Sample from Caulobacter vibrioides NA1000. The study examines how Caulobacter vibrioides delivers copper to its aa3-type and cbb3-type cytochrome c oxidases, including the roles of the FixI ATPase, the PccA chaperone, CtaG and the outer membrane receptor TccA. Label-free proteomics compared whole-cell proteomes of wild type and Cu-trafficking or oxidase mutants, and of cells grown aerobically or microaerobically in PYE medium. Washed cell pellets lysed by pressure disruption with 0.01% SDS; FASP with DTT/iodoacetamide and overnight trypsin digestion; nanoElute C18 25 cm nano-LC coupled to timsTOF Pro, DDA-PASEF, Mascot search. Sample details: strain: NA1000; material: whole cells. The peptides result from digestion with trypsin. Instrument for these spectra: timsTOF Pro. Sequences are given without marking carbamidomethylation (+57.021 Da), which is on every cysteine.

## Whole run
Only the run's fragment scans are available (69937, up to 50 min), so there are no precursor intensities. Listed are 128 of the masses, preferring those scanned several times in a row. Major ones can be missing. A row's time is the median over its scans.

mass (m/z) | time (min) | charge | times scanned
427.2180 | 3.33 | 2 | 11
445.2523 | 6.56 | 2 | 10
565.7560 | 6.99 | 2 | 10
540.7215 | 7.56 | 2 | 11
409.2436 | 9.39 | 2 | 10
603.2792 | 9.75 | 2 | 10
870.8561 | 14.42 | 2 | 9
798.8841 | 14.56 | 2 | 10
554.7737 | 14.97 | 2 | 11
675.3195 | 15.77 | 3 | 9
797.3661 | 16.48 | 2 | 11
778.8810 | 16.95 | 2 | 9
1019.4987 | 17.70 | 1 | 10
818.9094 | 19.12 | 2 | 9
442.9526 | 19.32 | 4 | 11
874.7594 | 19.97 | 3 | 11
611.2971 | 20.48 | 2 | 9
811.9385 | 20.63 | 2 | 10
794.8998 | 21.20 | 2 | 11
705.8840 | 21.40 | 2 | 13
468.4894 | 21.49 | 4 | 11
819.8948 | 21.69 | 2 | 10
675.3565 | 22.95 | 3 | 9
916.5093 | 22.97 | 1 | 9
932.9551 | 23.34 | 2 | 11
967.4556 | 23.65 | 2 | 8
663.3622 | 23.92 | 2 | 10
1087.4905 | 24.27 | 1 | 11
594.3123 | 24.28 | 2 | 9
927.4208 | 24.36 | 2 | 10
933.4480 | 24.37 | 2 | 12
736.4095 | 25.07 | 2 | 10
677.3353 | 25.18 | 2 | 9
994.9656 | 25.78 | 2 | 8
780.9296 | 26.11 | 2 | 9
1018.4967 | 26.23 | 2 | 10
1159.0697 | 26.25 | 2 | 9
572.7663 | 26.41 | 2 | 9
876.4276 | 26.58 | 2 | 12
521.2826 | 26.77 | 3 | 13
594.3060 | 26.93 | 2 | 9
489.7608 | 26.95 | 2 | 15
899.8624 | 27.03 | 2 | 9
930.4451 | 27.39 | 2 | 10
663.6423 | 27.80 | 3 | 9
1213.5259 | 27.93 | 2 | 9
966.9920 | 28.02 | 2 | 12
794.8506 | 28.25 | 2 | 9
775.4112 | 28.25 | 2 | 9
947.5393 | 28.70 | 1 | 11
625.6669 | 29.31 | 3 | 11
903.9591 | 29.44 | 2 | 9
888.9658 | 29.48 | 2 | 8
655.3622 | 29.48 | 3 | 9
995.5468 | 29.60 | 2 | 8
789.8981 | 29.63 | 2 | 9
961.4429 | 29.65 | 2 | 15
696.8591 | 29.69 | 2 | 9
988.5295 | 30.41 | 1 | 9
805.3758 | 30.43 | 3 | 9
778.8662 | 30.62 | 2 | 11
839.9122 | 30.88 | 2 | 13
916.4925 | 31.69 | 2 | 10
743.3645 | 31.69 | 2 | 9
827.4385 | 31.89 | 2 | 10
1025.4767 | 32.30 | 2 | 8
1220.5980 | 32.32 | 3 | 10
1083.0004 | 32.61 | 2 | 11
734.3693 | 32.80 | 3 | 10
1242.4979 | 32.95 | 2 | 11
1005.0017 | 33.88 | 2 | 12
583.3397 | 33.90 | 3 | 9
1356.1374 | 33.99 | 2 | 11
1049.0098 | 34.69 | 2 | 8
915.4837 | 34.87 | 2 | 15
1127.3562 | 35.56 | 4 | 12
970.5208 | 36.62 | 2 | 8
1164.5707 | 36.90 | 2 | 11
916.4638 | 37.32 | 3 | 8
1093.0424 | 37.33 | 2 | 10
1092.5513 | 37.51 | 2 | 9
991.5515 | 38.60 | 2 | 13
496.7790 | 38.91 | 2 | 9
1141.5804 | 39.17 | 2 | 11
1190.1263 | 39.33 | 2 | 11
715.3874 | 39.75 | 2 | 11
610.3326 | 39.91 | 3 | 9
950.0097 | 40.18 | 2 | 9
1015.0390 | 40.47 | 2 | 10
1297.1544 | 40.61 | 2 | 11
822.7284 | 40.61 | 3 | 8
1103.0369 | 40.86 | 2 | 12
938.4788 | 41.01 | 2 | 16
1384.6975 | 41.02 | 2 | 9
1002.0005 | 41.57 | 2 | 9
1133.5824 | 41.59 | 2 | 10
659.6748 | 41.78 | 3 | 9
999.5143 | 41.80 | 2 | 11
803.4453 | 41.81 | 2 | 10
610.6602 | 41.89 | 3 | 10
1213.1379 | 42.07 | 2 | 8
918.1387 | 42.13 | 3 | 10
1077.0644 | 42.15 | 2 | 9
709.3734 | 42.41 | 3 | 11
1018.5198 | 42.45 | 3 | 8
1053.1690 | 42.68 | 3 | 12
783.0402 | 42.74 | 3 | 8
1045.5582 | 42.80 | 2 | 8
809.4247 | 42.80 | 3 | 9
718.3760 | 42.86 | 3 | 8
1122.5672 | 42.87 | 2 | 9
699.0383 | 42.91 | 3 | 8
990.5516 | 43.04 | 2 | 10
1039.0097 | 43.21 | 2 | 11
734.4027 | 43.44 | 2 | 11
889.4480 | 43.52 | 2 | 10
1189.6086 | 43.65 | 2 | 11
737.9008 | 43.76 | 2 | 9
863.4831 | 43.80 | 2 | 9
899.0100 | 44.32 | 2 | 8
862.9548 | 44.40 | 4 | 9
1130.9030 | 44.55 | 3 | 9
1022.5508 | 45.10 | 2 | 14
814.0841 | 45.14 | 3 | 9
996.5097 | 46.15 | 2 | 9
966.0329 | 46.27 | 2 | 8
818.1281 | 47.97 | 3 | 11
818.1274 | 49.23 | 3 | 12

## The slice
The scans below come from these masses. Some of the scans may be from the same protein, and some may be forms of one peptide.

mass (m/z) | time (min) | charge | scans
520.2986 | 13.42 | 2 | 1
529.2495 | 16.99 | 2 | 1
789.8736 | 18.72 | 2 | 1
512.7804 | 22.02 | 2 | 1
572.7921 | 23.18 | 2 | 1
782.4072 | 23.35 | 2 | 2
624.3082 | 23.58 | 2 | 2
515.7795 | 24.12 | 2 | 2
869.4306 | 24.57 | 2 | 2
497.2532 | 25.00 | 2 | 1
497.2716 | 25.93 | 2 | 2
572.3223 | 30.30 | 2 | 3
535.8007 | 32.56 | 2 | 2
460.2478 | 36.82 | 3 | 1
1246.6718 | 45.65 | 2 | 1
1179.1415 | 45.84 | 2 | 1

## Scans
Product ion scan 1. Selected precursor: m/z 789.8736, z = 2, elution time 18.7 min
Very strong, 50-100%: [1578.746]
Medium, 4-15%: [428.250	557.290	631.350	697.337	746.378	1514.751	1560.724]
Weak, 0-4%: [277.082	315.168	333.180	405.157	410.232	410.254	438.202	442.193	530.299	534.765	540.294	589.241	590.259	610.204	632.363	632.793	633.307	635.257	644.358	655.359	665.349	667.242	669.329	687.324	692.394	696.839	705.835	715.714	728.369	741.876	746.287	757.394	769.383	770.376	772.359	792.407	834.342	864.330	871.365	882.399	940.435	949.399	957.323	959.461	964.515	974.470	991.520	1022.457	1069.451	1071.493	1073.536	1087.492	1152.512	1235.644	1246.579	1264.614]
Best candidate: ADKLEEM[+15.9949]N[+0.9840]GQISAR, probability 0.95
Protein: Intermediate filament-like cell shape determinant creS (creS, A0A0H3CD98)
Labelled peaks: 315.17 b(3), 410.23 b(4)-18, 428.25 b(4), 438.20 y(8)-18^2+, 557.29 b(5), 631.35 y(6), 632.79 y(11)^2+, 696.84 y(12)^2+, 728.37 y(7)-18, 746.38 y(7), 1022.46 y(9), 1246.58 b(11), 1578.75 parent

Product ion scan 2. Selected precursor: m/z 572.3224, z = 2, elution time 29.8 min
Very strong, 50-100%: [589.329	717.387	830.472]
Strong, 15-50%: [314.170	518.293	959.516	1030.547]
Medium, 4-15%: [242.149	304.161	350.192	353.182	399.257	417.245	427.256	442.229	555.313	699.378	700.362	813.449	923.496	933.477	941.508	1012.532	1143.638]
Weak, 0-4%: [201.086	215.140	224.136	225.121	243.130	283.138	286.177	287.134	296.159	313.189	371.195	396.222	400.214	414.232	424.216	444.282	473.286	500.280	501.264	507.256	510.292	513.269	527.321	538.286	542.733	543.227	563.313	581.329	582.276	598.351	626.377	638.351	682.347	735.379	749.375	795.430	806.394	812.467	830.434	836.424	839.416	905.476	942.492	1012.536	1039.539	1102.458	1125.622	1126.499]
Best candidate: IAELQATIER, probability 0.99
Protein: Intermediate filament-like cell shape determinant creS (creS, A0A0H3CD98)
Labelled peaks: 201.09 AE internal, 215.14 TI internal, 242.15 LQ internal, 286.18 a(3), 287.13 y(2)-17, 296.16 b(3)-18, 304.16 y(2), 313.19 LQA internal, 314.17 b(3), 350.19 y(6)-18^2+, 399.26 a(4), 400.21 y(3)-17, 414.23 LQAT internal, 417.25 y(3), 427.26 b(4), 442.23 AELQ internal, 500.28 y(4)-18, 501.26 y(4)-17, 518.29 y(4), 527.32 a(5), 538.29 b(5)-17, 555.31 b(5), 563.31 parent-18^2+, 589.33 y(5), 699.38 y(6)-18, 700.36 y(6)-17, 717.39 y(6), 812.47 y(7)-18, 813.45 y(7)-17, 830.47 y(7), 941.51 y(8)-18, 942.49 y(8)-17, 959.52 y(8), 1012.54 y(9)-18, 1030.55 y(9), 1143.64 parent

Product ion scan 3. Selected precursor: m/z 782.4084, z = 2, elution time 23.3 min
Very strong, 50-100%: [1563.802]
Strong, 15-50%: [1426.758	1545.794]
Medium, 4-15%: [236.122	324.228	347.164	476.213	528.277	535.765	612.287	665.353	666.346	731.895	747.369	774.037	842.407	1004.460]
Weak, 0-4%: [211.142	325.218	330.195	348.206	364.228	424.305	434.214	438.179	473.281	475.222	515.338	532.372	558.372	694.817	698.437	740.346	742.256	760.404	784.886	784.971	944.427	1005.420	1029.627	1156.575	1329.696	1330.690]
Best candidate: HPLLVYTQHGAGDR, probability 0.99
Protein: Glycerophosphotransferase-related protein (CCNA_01225, A0A0H3C7F6)
Labelled peaks: 324.23 PLL internal, 330.20 b(3)-18, 347.16 y(3), 348.21 b(3), 475.22 y(5), 612.29 y(6), 665.35 y(12)^2+, 740.35 y(7), 1004.46 y(9), 1329.70 y(12), 1330.69 y(12) isotope, 1426.76 y(13), 1563.80 parent

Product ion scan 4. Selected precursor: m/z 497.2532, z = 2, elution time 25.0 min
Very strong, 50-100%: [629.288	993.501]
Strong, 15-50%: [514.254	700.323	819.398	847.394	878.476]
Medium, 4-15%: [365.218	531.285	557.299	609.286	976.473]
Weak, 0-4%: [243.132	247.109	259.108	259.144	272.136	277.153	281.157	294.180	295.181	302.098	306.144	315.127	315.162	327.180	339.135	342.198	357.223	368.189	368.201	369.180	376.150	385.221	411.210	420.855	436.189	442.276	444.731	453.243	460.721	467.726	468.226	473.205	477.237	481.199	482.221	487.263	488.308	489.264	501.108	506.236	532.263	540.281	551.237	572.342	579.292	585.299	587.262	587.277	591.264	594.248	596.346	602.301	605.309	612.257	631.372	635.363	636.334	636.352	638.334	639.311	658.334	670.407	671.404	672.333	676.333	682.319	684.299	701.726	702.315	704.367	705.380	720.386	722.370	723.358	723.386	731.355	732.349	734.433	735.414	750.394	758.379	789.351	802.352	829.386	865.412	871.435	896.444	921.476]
Best candidate: DRLEDAFK, probability 0.99
Protein: Putative GTPase CC_2483 (CC_2483, P37895)
Labelled peaks: 243.13 LE internal, 272.14 b(2), 277.15 y(2)-17, 294.18 y(2), 306.14 b(5)-18^2+, 357.22 a(3), 365.22 y(3), 368.19 b(3)-17, 385.22 b(3), 514.25 b(4), 609.29 y(5), 612.26 b(5)-17, 629.29 b(5), 672.33 a(6), 682.32 b(6)-18, 700.32 b(6), 704.37 y(6)-18, 722.37 y(6), 819.40 a(7), 829.39 b(7)-18, 847.39 b(7), 878.48 y(7), 993.50 parent

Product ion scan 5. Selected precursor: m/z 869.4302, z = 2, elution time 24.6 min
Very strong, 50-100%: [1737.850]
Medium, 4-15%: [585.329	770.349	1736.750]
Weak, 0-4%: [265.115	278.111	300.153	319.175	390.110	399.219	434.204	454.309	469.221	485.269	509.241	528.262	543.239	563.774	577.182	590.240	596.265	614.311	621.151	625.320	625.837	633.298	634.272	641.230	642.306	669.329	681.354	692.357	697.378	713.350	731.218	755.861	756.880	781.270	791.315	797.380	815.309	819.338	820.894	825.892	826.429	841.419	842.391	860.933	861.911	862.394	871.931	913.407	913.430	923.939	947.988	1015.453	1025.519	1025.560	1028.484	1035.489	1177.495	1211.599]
Best candidate: VQ[+0.9840]AVENALAAHQADSGR, probability 0.80
Protein: Intermediate filament-like cell shape determinant creS (creS, A0A0H3CD98), if the peptide is right
Labelled peaks: 300.15 b(3), 319.18 y(3), 399.22 b(4), 434.20 y(4), 528.26 b(5), 614.31 a(6), 633.30 y(6), 642.31 b(6), 713.35 b(7), 770.35 y(7), 826.43 b(8), 860.93 parent-17^2+, 1025.52 y(10), 1737.85 parent

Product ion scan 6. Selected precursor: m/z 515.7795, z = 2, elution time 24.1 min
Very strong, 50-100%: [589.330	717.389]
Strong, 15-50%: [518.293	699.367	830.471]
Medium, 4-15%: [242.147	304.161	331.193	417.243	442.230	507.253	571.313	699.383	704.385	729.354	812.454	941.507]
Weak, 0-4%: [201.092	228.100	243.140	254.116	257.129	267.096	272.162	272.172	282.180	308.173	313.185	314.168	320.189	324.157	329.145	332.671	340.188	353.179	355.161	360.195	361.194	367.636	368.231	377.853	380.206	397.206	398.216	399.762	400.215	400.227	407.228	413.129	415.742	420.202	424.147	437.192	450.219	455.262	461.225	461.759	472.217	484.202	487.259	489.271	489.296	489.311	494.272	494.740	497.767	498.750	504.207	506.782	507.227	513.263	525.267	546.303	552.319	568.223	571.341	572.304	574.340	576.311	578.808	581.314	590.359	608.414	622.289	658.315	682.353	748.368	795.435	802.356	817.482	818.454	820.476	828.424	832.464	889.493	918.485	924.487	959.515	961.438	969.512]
Relative to scan 2, this peptide measures about 113.09 Da lighter. Recurring here: scan 2's y(2), y(3), y(4), y(5), y(6), y(7) and y(8). Shifted by that mass: that scan's b(4) to 314.17 (b(3) here), b(5) to 442.23 (b(4) here).
Best candidate: AELQATIER, probability 0.99
Protein: Intermediate filament-like cell shape determinant creS (creS, A0A0H3CD98)
Labelled peaks: 304.16 y(2), 313.19 LQA internal, 314.17 b(3), 400.22 y(3)-17, 407.23 y(7)-17^2+, 415.74 y(7)^2+, 417.24 y(3), 442.23 b(4), 513.26 b(5), 518.29 y(4), 571.31 y(5)-18, 572.30 y(5)-17, 589.33 y(5), 699.38 y(6)-18, 717.39 y(6), 812.45 y(7)-18, 830.47 y(7), 941.51 y(8)-18, 959.52 y(8)

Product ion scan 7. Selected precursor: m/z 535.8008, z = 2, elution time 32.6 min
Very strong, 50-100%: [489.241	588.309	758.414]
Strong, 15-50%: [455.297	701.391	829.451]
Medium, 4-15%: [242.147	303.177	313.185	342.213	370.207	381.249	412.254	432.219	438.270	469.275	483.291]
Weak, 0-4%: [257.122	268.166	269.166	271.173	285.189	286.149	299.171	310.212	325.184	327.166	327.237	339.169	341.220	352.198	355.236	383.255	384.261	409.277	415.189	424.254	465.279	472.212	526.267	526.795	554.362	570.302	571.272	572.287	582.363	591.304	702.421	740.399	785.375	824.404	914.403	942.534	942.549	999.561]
Best candidate: AGLAGIVGEAGR, probability 0.99
Protein: UDP-2,3-diacylglucosamine pyrophosphatase LpxI (lpxI, Q9A716)
Labelled peaks: 242.15 b(3), 286.15 y(3)-17, 299.17 GLAG internal, 303.18 y(3), 313.19 b(4), 341.22 AGIV internal, 342.21 a(5), 352.20 b(5)-18, 355.24 LAGI internal, 370.21 b(5), 415.19 y(4)-17, 432.22 y(4), 455.30 a(6), 465.28 b(6)-18, 472.21 y(5)-17, 483.29 b(6), 489.24 y(5), 526.80 parent-18^2+, 554.36 a(7), 570.30 y(6)-18, 582.36 b(7), 588.31 y(6), 701.39 y(7), 740.40 y(8)-18, 758.41 y(8), 829.45 y(9), 942.53 y(10), 999.56 y(11)

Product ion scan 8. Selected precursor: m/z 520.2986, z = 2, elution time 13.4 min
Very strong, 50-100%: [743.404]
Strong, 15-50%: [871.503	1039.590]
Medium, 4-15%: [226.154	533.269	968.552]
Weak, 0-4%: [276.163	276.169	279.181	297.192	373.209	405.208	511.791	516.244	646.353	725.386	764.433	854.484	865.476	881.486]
Best candidate: APKPIQETR, probability 0.99
Protein: UDP-2,3-diacylglucosamine pyrophosphatase LpxI (lpxI, Q9A716)
Labelled peaks: 226.15 PK internal, 276.17 y(2), 279.18 b(3)-18, 297.19 b(3), 405.21 y(3), 511.79 parent-17^2+, 516.24 y(4)-17, 533.27 y(4), 646.35 y(5), 725.39 y(6)-18, 743.40 y(6), 764.43 b(7), 854.48 y(7)-17, 865.48 b(8), 871.50 y(7), 968.55 y(8), 1039.59 parent

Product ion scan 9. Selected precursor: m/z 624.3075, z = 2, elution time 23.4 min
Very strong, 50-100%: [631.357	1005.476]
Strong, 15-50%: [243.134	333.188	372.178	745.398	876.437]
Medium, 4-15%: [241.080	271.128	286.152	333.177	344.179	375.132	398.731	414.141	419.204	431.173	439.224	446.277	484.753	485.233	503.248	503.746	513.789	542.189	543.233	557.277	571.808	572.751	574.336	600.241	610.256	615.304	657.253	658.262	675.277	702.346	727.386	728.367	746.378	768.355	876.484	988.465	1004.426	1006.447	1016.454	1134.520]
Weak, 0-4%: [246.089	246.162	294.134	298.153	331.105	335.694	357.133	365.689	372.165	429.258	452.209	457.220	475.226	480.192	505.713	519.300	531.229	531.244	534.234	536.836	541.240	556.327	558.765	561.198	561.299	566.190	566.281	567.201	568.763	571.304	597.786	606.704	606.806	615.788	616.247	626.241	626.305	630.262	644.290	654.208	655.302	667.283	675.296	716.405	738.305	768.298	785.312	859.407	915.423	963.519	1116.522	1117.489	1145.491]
Best candidate: LEEMNGQISAR, probability 0.99
Protein: Intermediate filament-like cell shape determinant creS (creS, A0A0H3CD98)
Labelled peaks: 243.13 b(2), 246.09 MN internal, 333.19 y(3), 344.18 a(3), 372.18 b(3), 375.13 EMN internal, 431.17 MNGQ internal, 446.28 y(4), 503.25 y(9)^2+, 503.75 y(9)^2+ isotope, 556.33 y(5)-18, 558.77 y(10)-18^2+, 574.34 y(5), 600.24 b(5)-17, 615.30 parent-18^2+, 615.79 parent-17^2+, 631.36 y(6), 657.25 b(6)-17, 727.39 y(7)-18, 728.37 y(7)-17, 745.40 y(7), 785.31 b(7)-17, 859.41 y(8)-17, 876.44 y(8), 915.42 b(8), 988.47 y(9)-17, 1005.48 y(9), 1116.52 y(10)-18, 1117.49 y(10)-17, 1134.52 y(10)

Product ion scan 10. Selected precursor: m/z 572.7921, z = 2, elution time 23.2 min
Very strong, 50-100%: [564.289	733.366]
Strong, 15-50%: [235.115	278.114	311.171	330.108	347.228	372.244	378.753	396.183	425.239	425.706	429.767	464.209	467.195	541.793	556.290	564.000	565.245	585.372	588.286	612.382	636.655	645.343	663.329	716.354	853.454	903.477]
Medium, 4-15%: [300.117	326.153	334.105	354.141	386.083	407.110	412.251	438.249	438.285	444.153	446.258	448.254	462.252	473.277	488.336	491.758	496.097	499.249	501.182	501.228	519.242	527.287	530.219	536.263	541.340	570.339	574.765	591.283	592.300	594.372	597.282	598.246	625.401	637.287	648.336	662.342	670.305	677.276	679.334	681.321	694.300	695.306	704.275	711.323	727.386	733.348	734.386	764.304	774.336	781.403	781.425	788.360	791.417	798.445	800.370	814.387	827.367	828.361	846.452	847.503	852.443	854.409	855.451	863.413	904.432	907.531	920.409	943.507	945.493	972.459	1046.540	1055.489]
Best candidate: QAM[+15.9949]ADAGIPVR, probability 0.90
Protein: Imidazole glycerol phosphate synthase subunit HisF (hisF, B8GW15)
Labelled peaks: 330.11 b(3)-17, 541.34 y(5), 564.29 parent-17^2+, 612.38 y(6), 774.34 b(8), 781.43 y(8)-17, 798.45 y(8), 945.49 y(9)

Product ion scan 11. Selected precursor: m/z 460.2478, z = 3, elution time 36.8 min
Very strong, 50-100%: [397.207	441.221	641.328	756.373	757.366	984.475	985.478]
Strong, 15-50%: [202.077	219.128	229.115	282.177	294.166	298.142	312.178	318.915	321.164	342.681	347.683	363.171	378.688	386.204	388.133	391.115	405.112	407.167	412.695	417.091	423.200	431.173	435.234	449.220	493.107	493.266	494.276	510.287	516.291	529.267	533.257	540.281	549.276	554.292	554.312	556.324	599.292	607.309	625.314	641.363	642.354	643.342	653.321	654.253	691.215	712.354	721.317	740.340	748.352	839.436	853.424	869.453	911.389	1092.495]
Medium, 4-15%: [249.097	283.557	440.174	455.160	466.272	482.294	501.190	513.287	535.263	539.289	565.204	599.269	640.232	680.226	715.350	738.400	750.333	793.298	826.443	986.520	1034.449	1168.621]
Best candidate: IPALDIDSLEHR, probability 0.99
Protein: Putative GTPase CC_2483 (CC_2483, P37895)
Labelled peaks: 282.18 b(3), 294.17 y(2)-18, 312.18 y(2), 378.69 y(6)^2+, 397.21 PALD internal, 435.23 y(7)^2+, 441.22 y(3), 482.29 a(5), 510.29 b(5), 540.28 y(9)-18^2+, 549.28 y(9)^2+, 554.31 y(4), 641.33 y(5), 738.40 b(7), 756.37 y(6), 869.45 y(7), 984.48 y(8)

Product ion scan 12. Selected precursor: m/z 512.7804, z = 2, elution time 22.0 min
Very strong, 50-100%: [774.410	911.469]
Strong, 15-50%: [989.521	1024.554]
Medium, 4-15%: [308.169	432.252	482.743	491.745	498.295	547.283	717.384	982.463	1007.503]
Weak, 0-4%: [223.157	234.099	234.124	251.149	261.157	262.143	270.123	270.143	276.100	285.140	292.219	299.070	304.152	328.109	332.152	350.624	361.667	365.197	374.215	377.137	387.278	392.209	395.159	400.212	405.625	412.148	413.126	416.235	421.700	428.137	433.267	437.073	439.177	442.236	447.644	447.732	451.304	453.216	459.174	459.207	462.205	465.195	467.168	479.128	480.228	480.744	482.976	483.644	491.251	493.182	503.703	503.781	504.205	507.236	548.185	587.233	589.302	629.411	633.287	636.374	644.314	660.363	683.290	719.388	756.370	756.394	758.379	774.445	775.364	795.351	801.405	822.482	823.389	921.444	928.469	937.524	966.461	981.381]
Best candidate: IHGGLDSIGR, probability 0.99
Protein: Intermediate filament-like cell shape determinant creS (creS, A0A0H3CD98)
Labelled peaks: 223.16 a(2), 251.15 b(2), 308.17 b(3), 365.20 b(4), 432.25 y(4), 447.73 y(9)-17^2+, 503.78 parent-18^2+, 547.28 y(5), 660.36 y(6), 717.38 y(7), 756.39 y(8)-18, 774.41 y(8), 911.47 y(9), 1024.55 parent

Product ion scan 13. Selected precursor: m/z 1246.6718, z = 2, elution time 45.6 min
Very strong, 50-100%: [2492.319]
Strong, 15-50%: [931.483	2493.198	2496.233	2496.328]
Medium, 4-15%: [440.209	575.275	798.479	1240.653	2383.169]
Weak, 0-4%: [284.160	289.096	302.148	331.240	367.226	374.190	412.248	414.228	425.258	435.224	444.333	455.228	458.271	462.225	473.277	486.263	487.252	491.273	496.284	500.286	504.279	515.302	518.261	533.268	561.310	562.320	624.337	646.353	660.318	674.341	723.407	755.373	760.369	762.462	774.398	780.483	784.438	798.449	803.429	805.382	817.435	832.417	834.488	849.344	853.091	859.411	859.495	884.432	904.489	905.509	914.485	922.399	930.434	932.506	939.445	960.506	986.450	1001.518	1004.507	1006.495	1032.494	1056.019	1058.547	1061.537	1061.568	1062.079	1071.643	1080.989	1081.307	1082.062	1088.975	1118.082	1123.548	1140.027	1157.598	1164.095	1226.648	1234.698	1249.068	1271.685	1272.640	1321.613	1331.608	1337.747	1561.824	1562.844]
Best candidate: AGLEFGVTGVPETYLVGSDGVIIAK, probability 0.90
Protein: Thiol:disulfide interchange protein tlpA (CCNA_03788, A0A0H3CED5)
Labelled peaks: 331.24 y(3), 518.26 b(5), 575.28 b(6), 646.35 a(7), 674.34 b(7), 832.42 b(9), 859.50 y(9), 931.48 b(10), 1061.57 y(21)^2+, 1062.08 y(21)^2+ isotope, 1071.64 y(11), 1157.60 b(12), 1234.70 y(12), 1561.82 y(15), 2492.32 parent

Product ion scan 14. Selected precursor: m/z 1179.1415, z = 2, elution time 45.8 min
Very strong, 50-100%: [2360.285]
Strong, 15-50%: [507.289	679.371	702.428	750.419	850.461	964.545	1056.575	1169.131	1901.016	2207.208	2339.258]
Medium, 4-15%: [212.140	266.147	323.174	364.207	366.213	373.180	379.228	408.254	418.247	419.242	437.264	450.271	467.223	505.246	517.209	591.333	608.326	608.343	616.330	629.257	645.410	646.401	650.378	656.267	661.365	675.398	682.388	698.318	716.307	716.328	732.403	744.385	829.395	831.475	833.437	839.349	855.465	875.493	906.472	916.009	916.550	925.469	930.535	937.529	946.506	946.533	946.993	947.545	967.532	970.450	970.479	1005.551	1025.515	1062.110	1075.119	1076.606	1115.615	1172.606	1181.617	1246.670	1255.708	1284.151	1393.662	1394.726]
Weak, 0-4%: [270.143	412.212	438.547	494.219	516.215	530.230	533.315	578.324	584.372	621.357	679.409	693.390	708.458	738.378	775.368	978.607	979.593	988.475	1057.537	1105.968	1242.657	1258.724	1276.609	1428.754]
Best candidate: GPPALATAATIFMGQVEGPIFIR, probability 0.98
Protein: Nucleoside permease nupC (CCNA_02171, A0A0H3C8D8)
Labelled peaks: 323.17 b(4), 418.25 b(5)-18, 450.27 PPALA internal, 507.29 b(6), 608.34 b(7), 645.41 y(5), 661.37 b(8)-18, 679.37 b(8), 702.43 y(6), 732.40 b(9)-18, 750.42 b(9), 831.48 y(7), 833.44 b(10)-18, 930.54 y(8), 946.53 b(11)-18, 964.55 b(11), 1115.62 y(10), 1242.66 b(13), 1246.67 y(11)

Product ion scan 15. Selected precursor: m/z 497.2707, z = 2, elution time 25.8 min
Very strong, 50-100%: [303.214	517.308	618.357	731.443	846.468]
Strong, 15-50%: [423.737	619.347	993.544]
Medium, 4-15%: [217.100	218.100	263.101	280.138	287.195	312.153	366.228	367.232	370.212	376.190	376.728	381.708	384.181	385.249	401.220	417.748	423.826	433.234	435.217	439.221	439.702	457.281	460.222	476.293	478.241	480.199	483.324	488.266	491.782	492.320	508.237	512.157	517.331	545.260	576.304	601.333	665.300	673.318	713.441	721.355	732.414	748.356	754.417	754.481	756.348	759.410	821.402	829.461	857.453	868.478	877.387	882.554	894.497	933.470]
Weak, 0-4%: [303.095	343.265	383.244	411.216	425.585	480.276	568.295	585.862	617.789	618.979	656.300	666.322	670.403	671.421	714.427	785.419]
Best candidate: no reliable match

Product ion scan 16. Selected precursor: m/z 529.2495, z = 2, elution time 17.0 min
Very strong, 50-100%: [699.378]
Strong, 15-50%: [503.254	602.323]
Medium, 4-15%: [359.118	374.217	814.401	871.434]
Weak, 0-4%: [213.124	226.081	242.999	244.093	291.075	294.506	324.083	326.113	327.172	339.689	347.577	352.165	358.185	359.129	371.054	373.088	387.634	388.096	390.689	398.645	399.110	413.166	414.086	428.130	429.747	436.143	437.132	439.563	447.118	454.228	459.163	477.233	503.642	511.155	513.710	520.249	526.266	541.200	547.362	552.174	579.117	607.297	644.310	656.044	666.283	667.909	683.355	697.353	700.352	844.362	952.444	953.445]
Best candidate: DAGDPVEQAR, probability 0.99
Protein: Imidazole glycerol phosphate synthase subunit HisF (hisF, B8GW15)
Labelled peaks: 226.08 b(3)-18, 244.09 b(3), 359.12 b(4), 374.22 y(3), 454.23 PVEQ internal, 503.25 y(4), 520.25 parent-18^2+, 602.32 y(5), 666.28 b(7)-18, 699.38 y(6), 814.40 y(7), 871.43 y(8)

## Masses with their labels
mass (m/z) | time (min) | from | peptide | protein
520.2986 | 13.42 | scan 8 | APKPIQETR | lpxI
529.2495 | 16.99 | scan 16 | DAGDPVEQAR | hisF
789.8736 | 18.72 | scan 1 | ADKLEEM[+15.9949]N[+0.9840]GQISAR | creS
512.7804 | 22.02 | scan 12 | IHGGLDSIGR | creS
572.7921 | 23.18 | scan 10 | QAM[+15.9949]ADAGIPVR | hisF
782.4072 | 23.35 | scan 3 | HPLLVYTQHGAGDR | Glycerophosphotransferase-related protein (A0A0H3C7F6)
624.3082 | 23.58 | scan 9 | LEEMNGQISAR | creS
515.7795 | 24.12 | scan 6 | AELQATIER | creS
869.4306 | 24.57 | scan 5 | VQ[+0.9840]AVENALAAHQADSGR (uncertain) | creS, if the peptide is right
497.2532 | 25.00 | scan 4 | DRLEDAFK | CC_2483
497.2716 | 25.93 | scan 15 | unassigned | -
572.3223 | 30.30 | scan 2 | IAELQATIER | creS
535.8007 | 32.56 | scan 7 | AGLAGIVGEAGR | lpxI
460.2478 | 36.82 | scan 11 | IPALDIDSLEHR | CC_2483
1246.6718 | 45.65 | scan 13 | AGLEFGVTGVPETYLVGSDGVIIAK | Thiol:disulfide interchange protein tlpA (A0A0H3CED5)
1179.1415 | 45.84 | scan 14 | GPPALATAATIFMGQVEGPIFIR | Nucleoside permease nupC (A0A0H3C8D8)

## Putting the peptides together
- Scans 1, 2, 6, 9 and 12: 5 peptides of Intermediate filament-like cell shape determinant creS (creS, A0A0H3CD98). These scans cover residues 45-54, 294-307 and 410-419 of its 457 residues. Scan 5 may belong here too.
- Scans 4 and 11: 2 peptides of Putative GTPase CC_2483 (CC_2483, P37895). These scans cover residues 2-13 and 283-290 of its 326 residues.
- Scans 7 and 8: 2 peptides of UDP-2,3-diacylglucosamine pyrophosphatase LpxI (lpxI, Q9A716). These scans cover residues 215-223 and 240-251 of its 280 residues.
- Scans 10 and 16: 2 peptides of Imidazole glycerol phosphate synthase subunit HisF (hisF, B8GW15). These scans cover residues 28-37 and 242-252 of its 260 residues.